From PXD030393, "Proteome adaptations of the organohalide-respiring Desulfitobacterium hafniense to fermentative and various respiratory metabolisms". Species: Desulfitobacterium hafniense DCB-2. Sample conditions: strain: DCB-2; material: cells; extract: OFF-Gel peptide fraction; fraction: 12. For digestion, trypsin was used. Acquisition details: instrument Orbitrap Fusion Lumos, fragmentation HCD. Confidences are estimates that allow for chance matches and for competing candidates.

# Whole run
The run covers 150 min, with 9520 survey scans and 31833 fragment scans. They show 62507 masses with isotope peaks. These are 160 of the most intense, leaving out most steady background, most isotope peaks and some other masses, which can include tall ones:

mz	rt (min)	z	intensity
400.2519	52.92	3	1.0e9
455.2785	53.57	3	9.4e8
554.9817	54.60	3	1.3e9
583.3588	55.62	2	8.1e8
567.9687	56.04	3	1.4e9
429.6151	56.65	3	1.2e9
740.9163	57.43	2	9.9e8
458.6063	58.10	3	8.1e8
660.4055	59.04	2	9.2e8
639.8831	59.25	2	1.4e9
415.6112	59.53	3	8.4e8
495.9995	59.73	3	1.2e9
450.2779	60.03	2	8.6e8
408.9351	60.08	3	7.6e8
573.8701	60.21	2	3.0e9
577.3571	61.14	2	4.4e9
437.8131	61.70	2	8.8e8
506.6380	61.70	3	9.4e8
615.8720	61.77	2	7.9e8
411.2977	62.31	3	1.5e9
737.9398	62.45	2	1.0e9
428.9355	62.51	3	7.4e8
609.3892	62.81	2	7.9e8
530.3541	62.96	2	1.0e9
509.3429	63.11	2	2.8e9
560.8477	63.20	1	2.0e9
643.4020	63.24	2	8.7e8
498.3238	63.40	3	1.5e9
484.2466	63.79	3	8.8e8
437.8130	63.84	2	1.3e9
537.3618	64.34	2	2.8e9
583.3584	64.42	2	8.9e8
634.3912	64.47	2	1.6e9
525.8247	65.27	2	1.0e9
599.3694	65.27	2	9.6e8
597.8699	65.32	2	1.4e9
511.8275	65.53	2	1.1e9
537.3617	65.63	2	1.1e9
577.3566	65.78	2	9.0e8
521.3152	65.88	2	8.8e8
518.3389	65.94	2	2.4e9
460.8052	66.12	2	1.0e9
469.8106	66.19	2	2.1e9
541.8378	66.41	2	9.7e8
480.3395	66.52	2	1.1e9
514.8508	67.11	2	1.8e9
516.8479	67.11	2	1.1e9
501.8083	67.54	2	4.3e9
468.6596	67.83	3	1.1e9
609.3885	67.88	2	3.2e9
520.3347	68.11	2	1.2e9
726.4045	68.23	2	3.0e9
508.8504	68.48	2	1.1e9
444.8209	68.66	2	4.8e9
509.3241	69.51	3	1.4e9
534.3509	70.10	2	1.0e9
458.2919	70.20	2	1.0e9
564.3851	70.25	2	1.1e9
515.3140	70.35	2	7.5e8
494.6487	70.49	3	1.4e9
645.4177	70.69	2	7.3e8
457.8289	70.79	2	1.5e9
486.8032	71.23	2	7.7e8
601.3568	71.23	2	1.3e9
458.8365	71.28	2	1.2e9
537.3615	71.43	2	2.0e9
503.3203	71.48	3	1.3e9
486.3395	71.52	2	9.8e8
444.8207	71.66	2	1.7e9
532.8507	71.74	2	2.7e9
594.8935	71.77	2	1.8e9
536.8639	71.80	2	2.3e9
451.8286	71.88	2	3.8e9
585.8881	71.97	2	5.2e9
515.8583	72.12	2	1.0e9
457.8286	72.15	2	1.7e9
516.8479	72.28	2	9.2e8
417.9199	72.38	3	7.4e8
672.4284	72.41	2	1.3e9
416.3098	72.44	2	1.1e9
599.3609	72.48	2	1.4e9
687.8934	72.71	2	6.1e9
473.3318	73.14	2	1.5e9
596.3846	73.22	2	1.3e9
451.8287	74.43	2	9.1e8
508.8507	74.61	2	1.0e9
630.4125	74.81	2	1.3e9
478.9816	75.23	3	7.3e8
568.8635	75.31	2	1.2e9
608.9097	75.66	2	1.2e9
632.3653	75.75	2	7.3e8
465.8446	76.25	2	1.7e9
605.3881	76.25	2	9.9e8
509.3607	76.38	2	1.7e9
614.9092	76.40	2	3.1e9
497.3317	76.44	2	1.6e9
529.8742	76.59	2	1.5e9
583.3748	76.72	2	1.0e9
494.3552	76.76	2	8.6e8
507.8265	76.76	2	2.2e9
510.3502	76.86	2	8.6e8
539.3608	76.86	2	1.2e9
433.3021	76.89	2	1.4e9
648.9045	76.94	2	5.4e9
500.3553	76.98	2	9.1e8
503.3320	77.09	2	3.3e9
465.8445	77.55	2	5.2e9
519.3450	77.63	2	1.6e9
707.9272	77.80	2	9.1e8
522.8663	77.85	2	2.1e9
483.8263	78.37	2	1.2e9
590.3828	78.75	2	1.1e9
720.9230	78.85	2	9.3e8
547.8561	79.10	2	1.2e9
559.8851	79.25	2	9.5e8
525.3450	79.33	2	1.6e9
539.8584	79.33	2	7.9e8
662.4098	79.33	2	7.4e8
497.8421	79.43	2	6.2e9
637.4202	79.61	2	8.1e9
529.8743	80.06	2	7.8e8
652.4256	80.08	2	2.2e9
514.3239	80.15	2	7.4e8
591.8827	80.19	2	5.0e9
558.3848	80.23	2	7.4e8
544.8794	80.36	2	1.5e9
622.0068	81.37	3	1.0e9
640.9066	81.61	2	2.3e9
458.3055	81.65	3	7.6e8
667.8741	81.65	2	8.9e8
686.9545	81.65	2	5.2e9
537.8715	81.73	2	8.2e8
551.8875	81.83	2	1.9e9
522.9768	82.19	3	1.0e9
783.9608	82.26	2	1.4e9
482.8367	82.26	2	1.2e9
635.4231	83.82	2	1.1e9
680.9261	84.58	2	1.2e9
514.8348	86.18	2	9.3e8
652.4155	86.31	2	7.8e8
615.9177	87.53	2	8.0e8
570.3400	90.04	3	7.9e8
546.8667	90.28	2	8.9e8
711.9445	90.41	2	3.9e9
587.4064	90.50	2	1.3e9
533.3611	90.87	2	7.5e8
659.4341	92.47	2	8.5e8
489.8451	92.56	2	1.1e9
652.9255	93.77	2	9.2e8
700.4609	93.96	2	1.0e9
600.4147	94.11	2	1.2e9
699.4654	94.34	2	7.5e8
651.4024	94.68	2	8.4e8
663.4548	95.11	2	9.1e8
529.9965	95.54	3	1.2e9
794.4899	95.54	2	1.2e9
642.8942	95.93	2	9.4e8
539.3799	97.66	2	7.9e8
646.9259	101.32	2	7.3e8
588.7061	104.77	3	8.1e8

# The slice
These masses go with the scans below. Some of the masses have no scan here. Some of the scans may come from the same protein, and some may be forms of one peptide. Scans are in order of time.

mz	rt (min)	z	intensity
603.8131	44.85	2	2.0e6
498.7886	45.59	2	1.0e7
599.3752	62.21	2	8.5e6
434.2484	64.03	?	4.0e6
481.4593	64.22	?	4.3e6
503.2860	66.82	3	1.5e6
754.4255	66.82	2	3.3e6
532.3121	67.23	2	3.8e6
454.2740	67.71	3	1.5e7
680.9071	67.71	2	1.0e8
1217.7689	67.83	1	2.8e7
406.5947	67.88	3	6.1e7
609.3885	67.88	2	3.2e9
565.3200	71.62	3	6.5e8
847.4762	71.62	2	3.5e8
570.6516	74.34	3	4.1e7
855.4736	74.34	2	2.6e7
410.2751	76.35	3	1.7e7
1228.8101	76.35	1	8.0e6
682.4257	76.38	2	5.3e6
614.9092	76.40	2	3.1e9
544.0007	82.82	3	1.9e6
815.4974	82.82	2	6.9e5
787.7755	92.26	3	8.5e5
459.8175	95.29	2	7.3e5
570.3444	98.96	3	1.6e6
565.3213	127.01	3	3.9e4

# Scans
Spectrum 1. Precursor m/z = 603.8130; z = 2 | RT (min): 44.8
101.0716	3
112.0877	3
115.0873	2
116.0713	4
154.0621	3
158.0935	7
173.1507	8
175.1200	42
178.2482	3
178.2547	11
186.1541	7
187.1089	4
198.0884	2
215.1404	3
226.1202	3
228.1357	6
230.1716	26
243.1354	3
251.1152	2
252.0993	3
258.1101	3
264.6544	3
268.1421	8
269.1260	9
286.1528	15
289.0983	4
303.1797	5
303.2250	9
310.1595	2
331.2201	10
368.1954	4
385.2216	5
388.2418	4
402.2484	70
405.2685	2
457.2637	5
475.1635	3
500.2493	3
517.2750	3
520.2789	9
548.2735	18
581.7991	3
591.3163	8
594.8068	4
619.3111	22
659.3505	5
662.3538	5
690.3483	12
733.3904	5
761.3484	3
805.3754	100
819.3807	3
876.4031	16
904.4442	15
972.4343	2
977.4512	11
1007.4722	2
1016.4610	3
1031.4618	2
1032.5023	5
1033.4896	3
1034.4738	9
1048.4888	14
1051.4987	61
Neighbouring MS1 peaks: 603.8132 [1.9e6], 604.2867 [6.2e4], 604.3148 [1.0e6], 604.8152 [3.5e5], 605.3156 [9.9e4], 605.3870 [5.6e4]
Putative peptide: [+229.1629]-TGC[+57.0215]AADVQR
Confidence: 99%
From: Citryl-CoA lyase (Dhaf_3086, B8G048)
Identified fragments:
y1 175.1200
y2 303.1797
y3 402.2484
y4 517.2750
y6 659.3505
y7 819.3807
y8 876.4031
b1 331.2201
b2 388.2418
b3 548.2735
b4 619.3111
b5 690.3483
b6 805.3754
b7 904.4442
b8 1032.5023
y1-17 158.0935
y2-17 286.1528
y3-17 385.2216
y4-17 500.2493
a1 303.2250
a3 520.2789
a4 591.3163
a5 662.3538
parent-18^2 594.8068
VQ internal 228.1357
AAD internal 258.1101
GC[+57.0215]A internal 289.0983
Imm-Q 101.0716
Imm-R-17 112.0877
cleaved tag 230.1716

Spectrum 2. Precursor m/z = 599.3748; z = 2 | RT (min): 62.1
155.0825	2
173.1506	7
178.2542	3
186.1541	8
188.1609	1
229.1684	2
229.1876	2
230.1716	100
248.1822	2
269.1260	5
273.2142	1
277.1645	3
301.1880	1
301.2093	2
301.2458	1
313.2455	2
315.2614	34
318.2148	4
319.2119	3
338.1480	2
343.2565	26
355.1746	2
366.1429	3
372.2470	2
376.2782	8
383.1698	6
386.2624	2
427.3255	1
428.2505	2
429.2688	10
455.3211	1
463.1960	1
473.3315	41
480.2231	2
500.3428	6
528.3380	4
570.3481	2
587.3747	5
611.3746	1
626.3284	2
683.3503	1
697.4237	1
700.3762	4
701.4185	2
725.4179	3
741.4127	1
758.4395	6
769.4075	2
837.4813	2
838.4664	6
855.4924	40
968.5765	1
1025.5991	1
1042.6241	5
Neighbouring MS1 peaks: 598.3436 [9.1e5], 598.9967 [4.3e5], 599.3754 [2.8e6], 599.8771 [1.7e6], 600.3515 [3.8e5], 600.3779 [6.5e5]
Putative peptide: [+229.1629]-IPGNNPK[+229.1629]
Confidence: 99%
From: Citryl-CoA lyase (Dhaf_3086, B8G048)
Identified fragments:
y1 376.2782
y2 473.3315
y3 587.3747
y4 701.4185
y5 758.4395
y6 855.4924
y6^2 428.2505
b1 343.2565
b4 611.3746
b5 725.4179
y2-18 455.3211
y3-17 570.3481
y5-17 741.4127
y6-17 838.4664
a1 315.2614
a5 697.4237
PG internal 155.0825
PGN internal 269.1260
PGNN internal 383.1698
PGNNP internal 480.2231
cleaved tag 230.1716

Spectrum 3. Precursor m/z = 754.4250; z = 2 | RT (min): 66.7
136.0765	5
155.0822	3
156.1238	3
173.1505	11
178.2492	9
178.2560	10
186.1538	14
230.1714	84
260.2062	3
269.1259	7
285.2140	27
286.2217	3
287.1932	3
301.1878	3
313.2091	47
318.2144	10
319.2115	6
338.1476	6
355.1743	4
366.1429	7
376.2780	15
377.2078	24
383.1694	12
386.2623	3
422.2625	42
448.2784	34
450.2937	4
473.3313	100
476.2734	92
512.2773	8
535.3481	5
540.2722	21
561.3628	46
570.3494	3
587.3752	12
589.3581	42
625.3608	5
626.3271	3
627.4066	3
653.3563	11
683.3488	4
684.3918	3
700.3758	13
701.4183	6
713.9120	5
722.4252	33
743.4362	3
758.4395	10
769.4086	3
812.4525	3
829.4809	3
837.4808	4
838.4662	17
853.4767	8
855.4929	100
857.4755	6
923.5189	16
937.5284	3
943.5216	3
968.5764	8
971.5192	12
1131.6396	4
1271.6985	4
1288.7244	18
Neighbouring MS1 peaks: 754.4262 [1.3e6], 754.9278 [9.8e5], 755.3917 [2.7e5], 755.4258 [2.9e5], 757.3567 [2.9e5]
Compared with scan 2, this peptide measures about 310.10 Da heavier. Recurring here: scan 2's y1, y2, y3, y4, y5 and y6. Shifted by that mass: scan 2's b1 to 653.3563 (b3 here).
Putative peptide: [+229.1629]-M[+15.9949]YIPGNNPK[+229.1629]
Confidence: 99%
From: Citryl-CoA lyase (Dhaf_3086, B8G048)
Identified fragments:
y1 376.2780
y2 473.3313
y3 587.3752
y4 701.4183
y5 758.4395
y6 855.4929
y7 968.5764
y8 1131.6396
b1 377.2078
b2 540.2722
b3 653.3563
y3-17 570.3494
y4-17 684.3918
y6-17 838.4662
b2-64 476.2734
b3-64 589.3581
b5-64 743.4362
b6-64 857.4755
b7-64 971.5192
a2 512.2773
a3 625.3608
parent-64^2 722.4252
PG internal 155.0822
PGN internal 269.1259
PGNN internal 383.1694
Imm-Y 136.0765
cleaved tag 230.1714

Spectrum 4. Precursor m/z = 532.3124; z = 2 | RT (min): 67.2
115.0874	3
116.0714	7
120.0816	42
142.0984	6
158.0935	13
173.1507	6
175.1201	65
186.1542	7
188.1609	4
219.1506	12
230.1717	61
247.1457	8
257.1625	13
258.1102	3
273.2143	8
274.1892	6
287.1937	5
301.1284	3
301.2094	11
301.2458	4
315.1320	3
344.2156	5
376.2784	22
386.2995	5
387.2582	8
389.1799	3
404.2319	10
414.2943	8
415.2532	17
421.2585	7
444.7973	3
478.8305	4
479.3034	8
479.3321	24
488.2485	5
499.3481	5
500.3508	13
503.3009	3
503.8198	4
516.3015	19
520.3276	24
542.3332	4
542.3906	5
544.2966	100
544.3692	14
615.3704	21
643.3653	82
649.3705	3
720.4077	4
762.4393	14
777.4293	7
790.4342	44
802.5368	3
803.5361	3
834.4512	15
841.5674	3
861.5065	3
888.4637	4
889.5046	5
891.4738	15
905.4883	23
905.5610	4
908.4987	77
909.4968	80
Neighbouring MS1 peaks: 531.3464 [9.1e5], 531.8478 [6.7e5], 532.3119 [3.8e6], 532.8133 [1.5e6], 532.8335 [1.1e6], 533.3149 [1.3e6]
Putative peptide: [+229.1629]-GGAQ[+0.9840]VFVR
Confidence: 99%
From: Citryl-CoA lyase (Dhaf_3086, B8G048)
Identified fragments:
y1 175.1201
y2 274.1892
y3 421.2585
y4 520.3276
y5 649.3705
y6 720.4077
y7 777.4293
b1 287.1937
b2 344.2156
b3 415.2532
b4 544.2966
b5 643.3653
b6 790.4342
b7 889.5046
y1-17 158.0935
y2-17 257.1625
y3-17 404.2319
y4-17 503.3009
a3 387.2582
a4 516.3015
a5 615.3704
a6 762.4393
a7 861.5065
VF-28 internal 219.1506
VF internal 247.1457
GAQ[+0.9840] internal 258.1102
Imm-F 120.0816
cleaved tag 230.1717

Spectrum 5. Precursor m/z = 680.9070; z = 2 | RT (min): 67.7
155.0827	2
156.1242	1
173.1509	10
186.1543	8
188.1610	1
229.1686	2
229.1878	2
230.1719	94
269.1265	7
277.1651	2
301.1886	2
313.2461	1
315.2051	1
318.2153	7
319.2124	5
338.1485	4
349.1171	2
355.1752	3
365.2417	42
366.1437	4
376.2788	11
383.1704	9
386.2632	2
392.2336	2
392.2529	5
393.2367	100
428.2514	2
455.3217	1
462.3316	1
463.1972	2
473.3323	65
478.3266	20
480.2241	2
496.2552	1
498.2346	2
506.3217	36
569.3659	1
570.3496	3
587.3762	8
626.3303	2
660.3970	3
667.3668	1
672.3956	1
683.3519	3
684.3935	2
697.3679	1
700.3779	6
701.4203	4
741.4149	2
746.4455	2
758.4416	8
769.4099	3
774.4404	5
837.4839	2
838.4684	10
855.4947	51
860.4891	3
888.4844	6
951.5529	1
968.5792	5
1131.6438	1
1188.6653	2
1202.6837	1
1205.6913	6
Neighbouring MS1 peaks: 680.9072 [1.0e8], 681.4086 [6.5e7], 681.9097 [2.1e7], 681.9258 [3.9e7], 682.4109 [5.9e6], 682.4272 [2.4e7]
Compared with scan 2, the neutral mass is about 163.06 Da heavier. Shared peaks include scan 2's y1, y2, y3, y4, y5, y6 and y6^2. Shifted by that mass: that scan's b1 to 506.3217 (b2 here), b4 to 774.4404 (b5 here), b5 to 888.4844 (b6 here).
Putative peptide: [+229.1629]-YIPGNNPK[+229.1629]
Confidence: 99%
From: Citryl-CoA lyase (Dhaf_3086, B8G048)
Identified fragments:
y1 376.2788
y2 473.3323
y3 587.3762
y4 701.4203
y5 758.4416
y6 855.4947
y6^2 428.2514
y7 968.5792
b1 393.2367
b2 506.3217
b4 660.3970
b5 774.4404
b6 888.4844
y2-18 455.3217
y3-18 569.3659
y3-17 570.3496
y4-17 684.3935
y5-17 741.4149
y6-17 838.4684
y7-17 951.5529
a1 365.2417
a2 478.3266
a5 746.4455
a6 860.4891
parent-17^2 672.3956
PG internal 155.0827
PGN internal 269.1265
PGNN internal 383.1704
PGNNP internal 480.2241
cleaved tag 230.1719

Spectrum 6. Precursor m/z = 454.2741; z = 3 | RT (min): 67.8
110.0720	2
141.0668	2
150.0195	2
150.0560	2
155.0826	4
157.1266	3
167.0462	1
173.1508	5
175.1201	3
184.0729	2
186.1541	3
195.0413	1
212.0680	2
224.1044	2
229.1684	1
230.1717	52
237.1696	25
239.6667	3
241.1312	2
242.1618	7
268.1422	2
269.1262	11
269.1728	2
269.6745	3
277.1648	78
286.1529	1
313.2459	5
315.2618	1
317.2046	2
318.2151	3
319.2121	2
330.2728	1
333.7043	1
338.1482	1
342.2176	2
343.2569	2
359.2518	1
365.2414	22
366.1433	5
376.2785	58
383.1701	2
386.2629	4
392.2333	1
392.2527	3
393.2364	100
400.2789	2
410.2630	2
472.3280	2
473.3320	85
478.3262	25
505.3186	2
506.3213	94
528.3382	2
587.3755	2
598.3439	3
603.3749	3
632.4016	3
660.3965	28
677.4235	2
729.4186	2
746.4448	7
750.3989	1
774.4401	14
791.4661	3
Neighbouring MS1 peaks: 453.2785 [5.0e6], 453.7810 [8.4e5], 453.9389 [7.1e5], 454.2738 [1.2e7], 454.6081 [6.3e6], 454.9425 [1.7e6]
Same neutral mass as scan 5, at another charge and at about the same time. Shared peaks include scan 5's b1, b2, b4, b5, y1, y2 and y3.
Putative peptide: [+229.1629]-YIPGNNPK[+229.1629]
Confidence: 99%
From: Citryl-CoA lyase (Dhaf_3086, B8G048)
Identified fragments:
y1 376.2785
y2 473.3320
y2^2 237.1696
y3 587.3755
b1 393.2364
b2 506.3213
b3 603.3749
b4 660.3965
b5 774.4401
y1-17 359.2518
a1 365.2414
a2 478.3262
a4 632.4016
a5 746.4448
PG internal 155.0826
PGN internal 269.1262
PGNN internal 383.1701
cleaved tag 230.1717

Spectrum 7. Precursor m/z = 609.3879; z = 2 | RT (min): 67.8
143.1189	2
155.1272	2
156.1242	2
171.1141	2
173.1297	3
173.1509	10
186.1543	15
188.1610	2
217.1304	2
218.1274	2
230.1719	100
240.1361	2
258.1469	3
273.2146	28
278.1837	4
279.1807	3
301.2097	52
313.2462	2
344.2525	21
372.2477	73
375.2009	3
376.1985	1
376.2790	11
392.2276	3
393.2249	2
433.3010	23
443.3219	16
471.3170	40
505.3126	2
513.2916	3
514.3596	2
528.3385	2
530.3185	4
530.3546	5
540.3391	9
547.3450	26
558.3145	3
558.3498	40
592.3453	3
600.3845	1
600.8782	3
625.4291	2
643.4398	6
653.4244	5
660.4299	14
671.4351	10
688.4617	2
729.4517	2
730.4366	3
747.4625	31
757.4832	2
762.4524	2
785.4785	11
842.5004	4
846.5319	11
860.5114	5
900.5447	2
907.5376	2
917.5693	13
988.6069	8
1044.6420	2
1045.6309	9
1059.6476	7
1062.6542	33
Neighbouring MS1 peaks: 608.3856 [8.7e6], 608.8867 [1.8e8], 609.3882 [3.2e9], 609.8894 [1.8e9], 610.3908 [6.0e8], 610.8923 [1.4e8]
Putative peptide: [+229.1629]-AAVSLNGK[+229.1629]
Confidence: 99%
From: Citryl-CoA lyase (Dhaf_3086, B8G048)
Identified fragments:
y1 376.2790
y2 433.3010
y3 547.3450
y4 660.4299
y5 747.4625
y6 846.5319
y7 917.5693
b1 301.2097
b2 372.2477
b3 471.3170
b4 558.3498
b5 671.4351
b6 785.4785
b7 842.5004
y3-17 530.3185
y5-18 729.4517
y5-17 730.4366
y7-17 900.5447
b4-18 540.3391
b5-18 653.4244
a1 273.2146
a2 344.2525
a3 443.3219
a4 530.3546
a5 643.4398
a6 757.4832
parent-18^2 600.3845
parent-17^2 600.8782
AV-28 internal 143.1189
AV internal 171.1141
AVS-18 internal 240.1361
AVS internal 258.1469
cleaved tag 230.1719

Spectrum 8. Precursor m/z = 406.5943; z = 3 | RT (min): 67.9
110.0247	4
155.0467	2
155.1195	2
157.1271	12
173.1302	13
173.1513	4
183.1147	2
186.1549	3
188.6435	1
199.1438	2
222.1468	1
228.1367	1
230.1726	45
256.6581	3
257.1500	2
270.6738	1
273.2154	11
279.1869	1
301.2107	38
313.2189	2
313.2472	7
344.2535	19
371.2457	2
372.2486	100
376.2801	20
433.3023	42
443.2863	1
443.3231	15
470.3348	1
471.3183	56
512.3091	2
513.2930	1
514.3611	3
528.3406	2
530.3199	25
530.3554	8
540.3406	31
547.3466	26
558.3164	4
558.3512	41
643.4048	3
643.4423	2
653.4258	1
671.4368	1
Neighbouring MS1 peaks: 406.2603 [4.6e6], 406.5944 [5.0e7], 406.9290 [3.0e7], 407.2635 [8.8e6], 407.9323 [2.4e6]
Same neutral mass as scan 7, at another charge and at about the same time. Shared peaks include that scan's b1, b2, b3, b4, b5, y1, y2 and y3.
Putative peptide: [+229.1629]-AAVSLNGK[+229.1629]
Confidence: 99%
From: Citryl-CoA lyase (Dhaf_3086, B8G048)
Identified fragments:
y1 376.2801
y1^2 188.6435
y2 433.3023
y3 547.3466
b1 301.2107
b2 372.2486
b3 471.3183
b4 558.3512
b5 671.4368
y3-17 530.3199
y4-17 643.4048
b4-18 540.3406
b5-18 653.4258
a1 273.2154
a2 344.2535
a3 443.3231
a4 530.3554
a5 643.4423
LN internal 228.1367
cleaved tag 230.1726

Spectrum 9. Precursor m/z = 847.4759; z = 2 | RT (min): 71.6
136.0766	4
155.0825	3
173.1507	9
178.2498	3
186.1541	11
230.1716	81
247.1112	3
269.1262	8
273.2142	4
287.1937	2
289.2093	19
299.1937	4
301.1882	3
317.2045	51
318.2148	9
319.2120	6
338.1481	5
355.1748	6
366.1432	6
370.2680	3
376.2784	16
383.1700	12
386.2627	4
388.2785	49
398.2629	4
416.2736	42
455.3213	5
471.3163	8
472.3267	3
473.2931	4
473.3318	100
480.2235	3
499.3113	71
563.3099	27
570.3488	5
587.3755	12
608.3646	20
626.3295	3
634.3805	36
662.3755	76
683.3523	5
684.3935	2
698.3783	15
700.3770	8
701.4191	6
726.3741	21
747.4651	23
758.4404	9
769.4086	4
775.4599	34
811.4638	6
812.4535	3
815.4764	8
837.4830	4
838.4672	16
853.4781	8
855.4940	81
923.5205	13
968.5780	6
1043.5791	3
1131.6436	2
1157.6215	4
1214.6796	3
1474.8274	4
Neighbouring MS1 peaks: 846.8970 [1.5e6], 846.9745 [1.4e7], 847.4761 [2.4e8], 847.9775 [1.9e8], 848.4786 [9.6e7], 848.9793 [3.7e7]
Against scan 3, the neutral mass is about 186.10 Da heavier. Shared peaks include scan 3's y1, y2, y3, y4, y5, y6, y7 and y8. Moved by the same mass: that scan's b1 to 563.3099 (b3 here), b2 to 726.3741 (b4 here).
Putative peptide: [+229.1629]-SVM[+15.9949]YIPGNNPK[+229.1629]
Confidence: 99%
From: Citryl-CoA lyase (Dhaf_3086, B8G048)
Identified fragments:
y1 376.2784
y2 473.3318
y3 587.3755
y4 701.4191
y5 758.4404
y6 855.4940
y7 968.5780
y8 1131.6436
b1 317.2045
b2 416.2736
b3 563.3099
b4 726.3741
y2-18 455.3213
y3-17 570.3488
y4-17 684.3935
y9-64 1214.6796
b2-18 398.2629
b3-64 499.3113
b4-64 662.3755
b5-64 775.4599
b8-64 1043.5791
b9-64 1157.6215
a1 289.2093
a2 388.2785
a4 698.3783
parent-64^2 815.4764
parent-18^2 838.4672
PG internal 155.0825
VM[+15.9949] internal 247.1112
PGN internal 269.1262
PGNN internal 383.1700
PGNNP internal 480.2235
Imm-Y 136.0766
cleaved tag 230.1716

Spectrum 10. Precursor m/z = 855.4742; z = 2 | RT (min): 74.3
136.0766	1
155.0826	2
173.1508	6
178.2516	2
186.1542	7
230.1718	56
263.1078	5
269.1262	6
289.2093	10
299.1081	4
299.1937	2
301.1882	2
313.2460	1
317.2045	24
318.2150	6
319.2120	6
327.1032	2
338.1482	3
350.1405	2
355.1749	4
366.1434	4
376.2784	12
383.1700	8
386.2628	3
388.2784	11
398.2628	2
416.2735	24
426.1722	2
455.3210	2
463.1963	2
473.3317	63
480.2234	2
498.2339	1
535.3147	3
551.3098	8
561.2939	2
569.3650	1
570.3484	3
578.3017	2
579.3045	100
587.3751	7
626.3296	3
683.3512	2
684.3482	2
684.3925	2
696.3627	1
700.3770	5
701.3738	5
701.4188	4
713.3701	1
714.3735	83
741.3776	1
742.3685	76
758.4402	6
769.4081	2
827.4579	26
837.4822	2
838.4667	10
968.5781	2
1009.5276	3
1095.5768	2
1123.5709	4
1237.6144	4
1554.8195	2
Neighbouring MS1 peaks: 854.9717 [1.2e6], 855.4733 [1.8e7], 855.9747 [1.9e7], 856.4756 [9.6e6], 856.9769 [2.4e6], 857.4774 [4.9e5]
Relative to scan 9, the neutral mass is about 16.00 Da heavier. The peaks in common include scan 9's b1, b2, y1, y2, y3, y4, y5 and y7. Shifted by that mass: scan 9's b3 to 579.3045, b4 to 742.3685.
Putative peptide: [+229.1629]-SVM[+31.9898]YIPGNNPK[+229.1629]
Confidence: 90%
From: Citryl-CoA lyase (Dhaf_3086, B8G048)
Identified fragments:
y1 376.2784
y2 473.3317
y3 587.3751
y4 701.4188
y5 758.4402
y7 968.5781
b1 317.2045
b2 416.2735
b3 579.3045
b4 742.3685
b7 1009.5276
b8 1123.5709
b9 1237.6144
y2-18 455.3210
y3-18 569.3650
y3-17 570.3484
y4-17 684.3925
y6-17 838.4667
b2-18 398.2628
b3-18 561.2939
a1 289.2093
a2 388.2784
a3 551.3098
a4 714.3735
a8 1095.5768
PG internal 155.0826
VM[+31.9898] internal 263.1078
PGN internal 269.1262
M[+31.9898]Y-28 internal 299.1081
M[+31.9898]Y internal 327.1032
PGNN internal 383.1700
VM[+31.9898]Y internal 426.1722
PGNNP internal 480.2234
Imm-Y 136.0766
cleaved tag 230.1718

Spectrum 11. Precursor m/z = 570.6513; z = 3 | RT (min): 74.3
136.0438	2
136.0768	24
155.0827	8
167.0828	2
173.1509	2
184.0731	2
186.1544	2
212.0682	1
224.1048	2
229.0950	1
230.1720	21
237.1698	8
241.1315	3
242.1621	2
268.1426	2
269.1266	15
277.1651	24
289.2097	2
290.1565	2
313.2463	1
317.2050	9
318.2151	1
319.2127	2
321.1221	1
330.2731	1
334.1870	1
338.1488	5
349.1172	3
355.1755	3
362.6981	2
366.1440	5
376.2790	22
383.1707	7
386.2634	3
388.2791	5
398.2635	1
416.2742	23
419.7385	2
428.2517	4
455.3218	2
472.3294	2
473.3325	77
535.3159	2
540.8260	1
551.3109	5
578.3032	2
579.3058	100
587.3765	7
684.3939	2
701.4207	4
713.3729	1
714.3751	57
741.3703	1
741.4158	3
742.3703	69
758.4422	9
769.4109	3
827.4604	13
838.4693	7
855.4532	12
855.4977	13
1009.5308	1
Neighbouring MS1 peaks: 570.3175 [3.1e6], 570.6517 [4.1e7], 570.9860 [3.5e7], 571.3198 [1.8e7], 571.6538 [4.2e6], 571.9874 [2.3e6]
Same neutral mass as scan 10, in a different charge state and at about the same time. The peaks in common include that scan's b3, b4, b7, y1, y2, y3, y4 and y5.
Putative peptide: [+229.1629]-SVM[+31.9898]YIPGNNPK[+229.1629]
Confidence: 90%
From: Citryl-CoA lyase (Dhaf_3086, B8G048)
Identified fragments:
y1 376.2790
y2 473.3325
y2^2 237.1698
y3 587.3765
y4 701.4207
y5 758.4422
y6 855.4977
y6^2 428.2517
b1 317.2050
b2 416.2742
b3 579.3058
b4 742.3703
b5 855.4532
b7 1009.5308
y2-18 455.3218
y4-17 684.3939
y5-17 741.4158
y6-17 838.4693
y6-17^2 419.7385
b2-18 398.2635
a1 289.2097
a2 388.2791
a3 551.3109
a4 714.3751
a5 827.4604
PG internal 155.0827
NN internal 229.0950
PGN internal 269.1266
PGNN internal 383.1707
Imm-Y 136.0768
cleaved tag 230.1720

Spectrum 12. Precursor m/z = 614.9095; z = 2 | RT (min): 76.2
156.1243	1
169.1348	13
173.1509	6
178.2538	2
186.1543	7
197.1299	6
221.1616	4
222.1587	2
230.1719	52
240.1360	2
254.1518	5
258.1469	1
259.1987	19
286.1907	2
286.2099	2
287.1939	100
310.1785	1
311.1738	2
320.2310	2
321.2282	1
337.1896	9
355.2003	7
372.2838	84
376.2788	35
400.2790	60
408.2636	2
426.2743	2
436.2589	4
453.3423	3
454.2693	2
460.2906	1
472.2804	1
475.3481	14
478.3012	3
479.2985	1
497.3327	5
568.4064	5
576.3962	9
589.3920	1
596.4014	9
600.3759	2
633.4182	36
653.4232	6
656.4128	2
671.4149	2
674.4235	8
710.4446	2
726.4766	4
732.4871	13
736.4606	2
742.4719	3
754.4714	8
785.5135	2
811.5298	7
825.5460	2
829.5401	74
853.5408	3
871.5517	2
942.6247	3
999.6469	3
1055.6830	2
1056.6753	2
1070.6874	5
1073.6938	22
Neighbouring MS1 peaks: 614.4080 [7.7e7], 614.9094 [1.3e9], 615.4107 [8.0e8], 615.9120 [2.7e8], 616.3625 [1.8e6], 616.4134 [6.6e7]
Putative peptide: [+229.1629]-GIPVGTVK[+229.1629]
Confidence: 99%
From: Citryl-CoA lyase (Dhaf_3086, B8G048)
Identified fragments:
y1 376.2788
y2 475.3481
y3 576.3962
y4 633.4182
y5 732.4871
y6 829.5401
y7 942.6247
b1 287.1939
b2 400.2790
b3 497.3327
b4 596.4014
b5 653.4232
b6 754.4714
b7 853.5408
y6-18 811.5298
b6-18 736.4606
a1 259.1987
a2 372.2838
a4 568.4064
a6 726.4766
a7 825.5460
PV-28 internal 169.1348
PV internal 197.1299
VGT-18 internal 240.1360
PVG internal 254.1518
VGT internal 258.1469
PVGT internal 355.2003
PVGTV internal 454.2693
cleaved tag 230.1719

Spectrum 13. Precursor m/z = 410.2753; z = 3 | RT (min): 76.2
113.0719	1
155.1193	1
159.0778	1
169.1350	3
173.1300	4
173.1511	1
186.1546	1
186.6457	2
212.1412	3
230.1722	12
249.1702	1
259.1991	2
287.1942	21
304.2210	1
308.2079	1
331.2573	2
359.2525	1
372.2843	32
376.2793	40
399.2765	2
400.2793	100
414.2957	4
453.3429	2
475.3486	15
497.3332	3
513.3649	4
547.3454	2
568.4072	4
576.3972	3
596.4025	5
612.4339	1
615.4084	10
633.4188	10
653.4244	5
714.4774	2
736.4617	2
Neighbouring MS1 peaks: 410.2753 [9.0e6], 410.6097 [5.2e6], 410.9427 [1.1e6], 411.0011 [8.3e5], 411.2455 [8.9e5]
Same neutral mass as scan 12, at another charge and at about the same time. Recurring here: scan 12's b2, b3, b4, b5, y1, y2, y3 and y4.
Putative peptide: [+229.1629]-GIPVGTVK[+229.1629]
Confidence: 99%
From: Citryl-CoA lyase (Dhaf_3086, B8G048)
Identified fragments:
y1 376.2793
y2 475.3486
y3 576.3972
y4 633.4188
b1 287.1942
b2 400.2793
b3 497.3332
b4 596.4025
b5 653.4244
y1-17 359.2525
y4-18 615.4084
y4-18^2 308.2079
y5-18 714.4774
b6-18 736.4617
a1 259.1991
a2 372.2843
a4 568.4072
GT internal 159.0778
cleaved tag 230.1722

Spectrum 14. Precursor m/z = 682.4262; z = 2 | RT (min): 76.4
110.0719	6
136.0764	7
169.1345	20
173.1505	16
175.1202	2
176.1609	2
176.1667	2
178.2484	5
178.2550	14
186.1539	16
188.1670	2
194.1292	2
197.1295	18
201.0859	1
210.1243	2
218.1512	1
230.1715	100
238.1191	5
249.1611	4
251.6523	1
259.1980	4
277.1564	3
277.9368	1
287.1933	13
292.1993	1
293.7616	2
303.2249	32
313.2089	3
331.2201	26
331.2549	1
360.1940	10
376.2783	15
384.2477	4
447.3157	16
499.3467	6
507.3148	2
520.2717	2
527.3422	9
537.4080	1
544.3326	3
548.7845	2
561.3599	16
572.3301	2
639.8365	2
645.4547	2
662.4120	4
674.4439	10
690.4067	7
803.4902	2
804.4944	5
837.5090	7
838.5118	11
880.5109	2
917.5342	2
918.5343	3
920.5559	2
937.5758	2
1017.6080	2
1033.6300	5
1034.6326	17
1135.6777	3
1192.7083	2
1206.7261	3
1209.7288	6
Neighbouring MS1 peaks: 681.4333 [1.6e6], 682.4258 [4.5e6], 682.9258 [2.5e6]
Putative peptide: [+229.1629]-TPVYLNAK[+229.1629]
Confidence: 99%
From: Citryl-CoA lyase (Dhaf_3086, B8G048)
Identified fragments:
y1 376.2783
y2 447.3157
y3 561.3599
y4 674.4439
y5 837.5090
y7 1033.6300
b1 331.2201
b3 527.3422
b4 690.4067
b5 803.4902
b6 917.5342
y3-17 544.3326
a1 303.2249
a3 499.3467
a4 662.4120
PVY internal 360.1940
Imm-Y 136.0764
cleaved tag 230.1715

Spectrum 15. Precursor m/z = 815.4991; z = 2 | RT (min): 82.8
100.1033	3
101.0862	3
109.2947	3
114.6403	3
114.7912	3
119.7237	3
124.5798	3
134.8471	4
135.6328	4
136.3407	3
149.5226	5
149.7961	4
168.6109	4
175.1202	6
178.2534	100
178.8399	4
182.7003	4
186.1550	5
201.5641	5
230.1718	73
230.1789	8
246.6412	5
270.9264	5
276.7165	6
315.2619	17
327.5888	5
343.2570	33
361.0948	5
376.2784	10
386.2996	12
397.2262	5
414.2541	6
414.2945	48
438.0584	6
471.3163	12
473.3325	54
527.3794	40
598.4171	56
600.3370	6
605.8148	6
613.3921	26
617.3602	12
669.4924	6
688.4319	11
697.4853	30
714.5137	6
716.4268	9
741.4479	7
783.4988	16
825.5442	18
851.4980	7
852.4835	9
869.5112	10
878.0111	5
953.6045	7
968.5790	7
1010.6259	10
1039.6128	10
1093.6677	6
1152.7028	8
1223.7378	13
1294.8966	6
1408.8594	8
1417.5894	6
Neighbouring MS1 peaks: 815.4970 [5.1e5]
Putative peptide: [+229.1629]-LALAVQQGM[+15.9949]PK[+229.1629]
Confidence: 99%
From: AMMECR1 domain protein (Dhaf_2680, B8FW94)
Identified fragments:
y1 376.2784
y2 473.3325
b1 343.2570
b2 414.2945
b3 527.3794
b4 598.4171
b5 697.4853
b6 825.5442
b7 953.6045
b8 1010.6259
y4-64 613.3921
y5-64 741.4479
y6-64 869.5112
y7-64 968.5790
y8-64 1039.6128
y9-64 1152.7028
y9-17^2 600.3370
y10-64 1223.7378
b9-64 1093.6677
a1 315.2619
a2 386.2996
a5 669.4924
parent-64^2 783.4988
cleaved tag 230.1718

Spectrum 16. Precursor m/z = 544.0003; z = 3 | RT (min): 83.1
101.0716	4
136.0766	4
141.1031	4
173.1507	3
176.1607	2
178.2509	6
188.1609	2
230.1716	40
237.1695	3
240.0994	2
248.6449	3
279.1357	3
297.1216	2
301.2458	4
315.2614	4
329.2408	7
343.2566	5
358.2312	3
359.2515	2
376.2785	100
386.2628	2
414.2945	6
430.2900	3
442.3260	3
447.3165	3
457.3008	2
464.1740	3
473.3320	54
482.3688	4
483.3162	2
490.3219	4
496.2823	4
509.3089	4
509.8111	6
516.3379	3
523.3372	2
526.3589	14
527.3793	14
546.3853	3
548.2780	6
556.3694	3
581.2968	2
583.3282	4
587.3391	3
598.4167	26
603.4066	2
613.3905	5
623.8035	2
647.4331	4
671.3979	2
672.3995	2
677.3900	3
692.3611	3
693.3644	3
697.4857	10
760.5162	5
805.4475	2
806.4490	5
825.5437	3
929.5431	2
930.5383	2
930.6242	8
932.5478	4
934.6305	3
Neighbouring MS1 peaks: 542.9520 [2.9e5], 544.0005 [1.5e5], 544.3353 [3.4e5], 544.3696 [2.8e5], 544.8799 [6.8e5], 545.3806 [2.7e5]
The same neutral mass as scan 15, in a different charge state and at about the same time. Shared peaks include that scan's b1, b2, b3, b4, b5, b6, y1 and y2.
Putative peptide: [+229.1629]-LALAVQQGM[+15.9949]PK[+229.1629]
Confidence: 99%
From: AMMECR1 domain protein (Dhaf_2680, B8FW94)
Identified fragments:
y1 376.2785
y2 473.3320
y2^2 237.1695
y4 677.3900
y5 805.4475
b1 343.2566
b2 414.2945
b3 527.3793
b4 598.4167
b5 697.4857
b6 825.5437
y1-17 359.2515
y3-64 556.3694
y4-64 613.3905
a1 315.2614
Imm-Q 101.0716
cleaved tag 230.1716

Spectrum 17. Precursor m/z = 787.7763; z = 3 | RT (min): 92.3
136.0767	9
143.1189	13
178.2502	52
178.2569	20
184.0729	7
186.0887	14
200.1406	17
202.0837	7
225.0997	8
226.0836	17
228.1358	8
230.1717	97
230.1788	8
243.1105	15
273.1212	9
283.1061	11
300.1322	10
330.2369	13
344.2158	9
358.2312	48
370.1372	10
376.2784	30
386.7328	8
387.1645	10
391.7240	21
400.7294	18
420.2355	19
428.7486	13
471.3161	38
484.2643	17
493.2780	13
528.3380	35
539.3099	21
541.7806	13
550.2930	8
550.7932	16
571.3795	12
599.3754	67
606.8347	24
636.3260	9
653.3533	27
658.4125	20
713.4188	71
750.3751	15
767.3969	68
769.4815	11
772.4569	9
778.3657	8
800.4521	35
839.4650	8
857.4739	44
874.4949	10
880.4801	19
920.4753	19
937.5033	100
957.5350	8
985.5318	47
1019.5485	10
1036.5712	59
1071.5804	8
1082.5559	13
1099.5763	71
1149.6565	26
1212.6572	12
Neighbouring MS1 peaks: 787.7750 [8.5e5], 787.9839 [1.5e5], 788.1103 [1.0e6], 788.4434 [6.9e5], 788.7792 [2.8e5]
Putative peptide: not identified

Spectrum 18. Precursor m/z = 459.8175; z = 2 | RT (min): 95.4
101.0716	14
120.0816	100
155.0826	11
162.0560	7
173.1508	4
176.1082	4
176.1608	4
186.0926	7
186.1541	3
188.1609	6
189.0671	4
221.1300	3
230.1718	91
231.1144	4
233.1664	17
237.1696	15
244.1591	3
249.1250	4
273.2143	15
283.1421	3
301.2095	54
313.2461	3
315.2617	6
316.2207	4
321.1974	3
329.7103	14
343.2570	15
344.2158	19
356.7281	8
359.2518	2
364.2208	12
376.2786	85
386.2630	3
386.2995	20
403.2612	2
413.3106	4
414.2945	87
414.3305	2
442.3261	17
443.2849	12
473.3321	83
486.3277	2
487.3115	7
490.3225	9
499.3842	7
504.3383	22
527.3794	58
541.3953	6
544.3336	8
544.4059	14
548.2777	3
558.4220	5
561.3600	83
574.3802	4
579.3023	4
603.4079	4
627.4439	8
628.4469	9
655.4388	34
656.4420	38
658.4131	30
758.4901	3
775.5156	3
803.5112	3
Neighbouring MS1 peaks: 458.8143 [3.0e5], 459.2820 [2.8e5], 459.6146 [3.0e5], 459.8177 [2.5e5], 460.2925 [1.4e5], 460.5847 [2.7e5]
Putative peptide: not identified

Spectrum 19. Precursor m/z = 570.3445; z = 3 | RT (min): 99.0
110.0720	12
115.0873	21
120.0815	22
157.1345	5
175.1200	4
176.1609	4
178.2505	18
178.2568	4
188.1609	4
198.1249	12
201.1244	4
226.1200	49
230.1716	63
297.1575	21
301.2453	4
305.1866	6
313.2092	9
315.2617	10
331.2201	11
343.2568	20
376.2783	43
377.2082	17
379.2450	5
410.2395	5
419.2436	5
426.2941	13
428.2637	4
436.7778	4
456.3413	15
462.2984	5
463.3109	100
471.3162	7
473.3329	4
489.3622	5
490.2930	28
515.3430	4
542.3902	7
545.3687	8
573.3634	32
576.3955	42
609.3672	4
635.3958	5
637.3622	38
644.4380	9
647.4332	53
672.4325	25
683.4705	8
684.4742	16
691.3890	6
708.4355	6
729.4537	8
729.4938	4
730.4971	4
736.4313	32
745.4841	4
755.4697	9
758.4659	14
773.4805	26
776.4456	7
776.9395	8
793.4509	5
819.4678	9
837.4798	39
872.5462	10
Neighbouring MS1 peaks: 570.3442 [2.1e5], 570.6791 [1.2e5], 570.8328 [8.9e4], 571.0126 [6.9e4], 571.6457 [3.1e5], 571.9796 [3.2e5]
Putative peptide: [+229.1629]-M[+15.9949]LFVTPQALSK[+229.1629]
Confidence: 99%
From: Transcriptional regulator, LysR family (Dhaf_0572, B8FUZ2)
Identified fragments:
y1 376.2783
y2 463.3109
y3 576.3955
y4 647.4332
y6 872.5462
y6^2 436.7778
b1 377.2082
b2 490.2930
b3 637.3622
b4 736.4313
b5 837.4798
y5-17 758.4659
y5-18^2 379.2450
y6-17^2 428.2637
b2-64 426.2941
b3-64 573.3634
b4-64 672.4325
b5-64 773.4805
b5-18 819.4678
a2 462.2984
a3 609.3672
a4 708.4355
PQ-28 internal 198.1249
VT internal 201.1244
PQ internal 226.1200
PQA internal 297.1575
PQAL internal 410.2395
Imm-F 120.0815
cleaved tag 230.1716

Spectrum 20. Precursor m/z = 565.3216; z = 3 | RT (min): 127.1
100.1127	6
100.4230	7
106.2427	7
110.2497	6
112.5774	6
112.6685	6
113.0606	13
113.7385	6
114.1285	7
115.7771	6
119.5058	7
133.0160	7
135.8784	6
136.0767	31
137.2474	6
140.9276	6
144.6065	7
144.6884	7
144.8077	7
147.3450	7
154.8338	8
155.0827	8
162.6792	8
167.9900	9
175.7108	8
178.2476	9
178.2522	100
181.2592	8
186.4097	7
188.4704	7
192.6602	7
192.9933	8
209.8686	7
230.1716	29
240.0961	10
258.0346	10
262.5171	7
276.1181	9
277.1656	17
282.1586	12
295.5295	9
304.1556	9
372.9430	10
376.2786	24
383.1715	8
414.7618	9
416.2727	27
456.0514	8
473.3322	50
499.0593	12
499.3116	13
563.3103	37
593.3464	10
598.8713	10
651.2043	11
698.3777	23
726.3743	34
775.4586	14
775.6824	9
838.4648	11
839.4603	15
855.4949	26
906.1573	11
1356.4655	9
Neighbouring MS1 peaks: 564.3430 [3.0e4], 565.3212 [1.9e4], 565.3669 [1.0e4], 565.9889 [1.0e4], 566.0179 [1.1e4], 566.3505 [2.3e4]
Same neutral mass as scan 9, at another charge, but 56 min later. The peaks in common include that scan's b2, b3, b4, y1, y2 and y6.
Putative peptide: [+229.1629]-SVM[+15.9949]YIPGNNPK[+229.1629]
Confidence: 99%
From: Citryl-CoA lyase (Dhaf_3086, B8G048)
Identified fragments:
y1 376.2786
y2 473.3322
y6 855.4949
b2 416.2727
b3 563.3103
b4 726.3743
b5 839.4603
y6-17 838.4648
b3-64 499.3116
b5-64 775.4586
a4 698.3777
PGNN internal 383.1715
Imm-Y 136.0767
cleaved tag 230.1716

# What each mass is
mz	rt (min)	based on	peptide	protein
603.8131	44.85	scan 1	[+229.1629]-TGC[+57.0215]AADVQR	Citryl-CoA lyase (B8G048)
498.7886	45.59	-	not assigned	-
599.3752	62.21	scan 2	[+229.1629]-IPGNNPK[+229.1629]	Citryl-CoA lyase (B8G048)
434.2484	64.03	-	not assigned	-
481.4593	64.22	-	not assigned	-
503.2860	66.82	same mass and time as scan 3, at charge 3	[+229.1629]-M[+15.9949]YIPGNNPK[+229.1629]	Citryl-CoA lyase (B8G048)
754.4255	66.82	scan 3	[+229.1629]-M[+15.9949]YIPGNNPK[+229.1629]	Citryl-CoA lyase (B8G048)
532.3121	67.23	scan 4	[+229.1629]-GGAQ[+0.9840]VFVR	Citryl-CoA lyase (B8G048)
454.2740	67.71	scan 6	[+229.1629]-YIPGNNPK[+229.1629]	Citryl-CoA lyase (B8G048)
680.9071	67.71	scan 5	[+229.1629]-YIPGNNPK[+229.1629]	Citryl-CoA lyase (B8G048)
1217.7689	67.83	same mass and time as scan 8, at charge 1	[+229.1629]-AAVSLNGK[+229.1629]	Citryl-CoA lyase (B8G048)
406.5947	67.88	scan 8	[+229.1629]-AAVSLNGK[+229.1629]	Citryl-CoA lyase (B8G048)
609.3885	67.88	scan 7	[+229.1629]-AAVSLNGK[+229.1629]	Citryl-CoA lyase (B8G048)
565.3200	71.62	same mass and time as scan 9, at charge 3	[+229.1629]-SVM[+15.9949]YIPGNNPK[+229.1629]	Citryl-CoA lyase (B8G048)
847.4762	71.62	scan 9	[+229.1629]-SVM[+15.9949]YIPGNNPK[+229.1629]	Citryl-CoA lyase (B8G048)
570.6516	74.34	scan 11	[+229.1629]-SVM[+31.9898]YIPGNNPK[+229.1629]	Citryl-CoA lyase (B8G048)
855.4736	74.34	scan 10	[+229.1629]-SVM[+31.9898]YIPGNNPK[+229.1629]	Citryl-CoA lyase (B8G048)
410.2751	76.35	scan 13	[+229.1629]-GIPVGTVK[+229.1629]	Citryl-CoA lyase (B8G048)
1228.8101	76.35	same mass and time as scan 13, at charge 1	[+229.1629]-GIPVGTVK[+229.1629]	Citryl-CoA lyase (B8G048)
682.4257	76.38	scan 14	[+229.1629]-TPVYLNAK[+229.1629]	Citryl-CoA lyase (B8G048)
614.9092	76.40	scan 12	[+229.1629]-GIPVGTVK[+229.1629]	Citryl-CoA lyase (B8G048)
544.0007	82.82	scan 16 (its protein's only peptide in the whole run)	[+229.1629]-LALAVQQGM[+15.9949]PK[+229.1629]	AMMECR1 domain protein (B8FW94) (rests on one peptide)
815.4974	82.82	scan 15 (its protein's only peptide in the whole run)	[+229.1629]-LALAVQQGM[+15.9949]PK[+229.1629]	AMMECR1 domain protein (B8FW94) (rests on one peptide)
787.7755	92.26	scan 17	not assigned	-
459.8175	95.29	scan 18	not assigned	-
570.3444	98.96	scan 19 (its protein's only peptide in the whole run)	[+229.1629]-M[+15.9949]LFVTPQALSK[+229.1629]	Transcriptional regulator, LysR family (B8FUZ2) (rests on one peptide)
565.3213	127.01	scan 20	[+229.1629]-SVM[+15.9949]YIPGNNPK[+229.1629]	Citryl-CoA lyase (B8G048)

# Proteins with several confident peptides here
- Scans 1, 2, 3, 4, 5, 6, 7, 8, 9, 10, 11, 12, 13, 14 and 20: 9 peptides of Citryl-CoA lyase (Dhaf_3086, B8G048). These scans cover residues 6-16, 59-66, 95-103, 116-123, 261-268 and 272-279 of its 295 residues.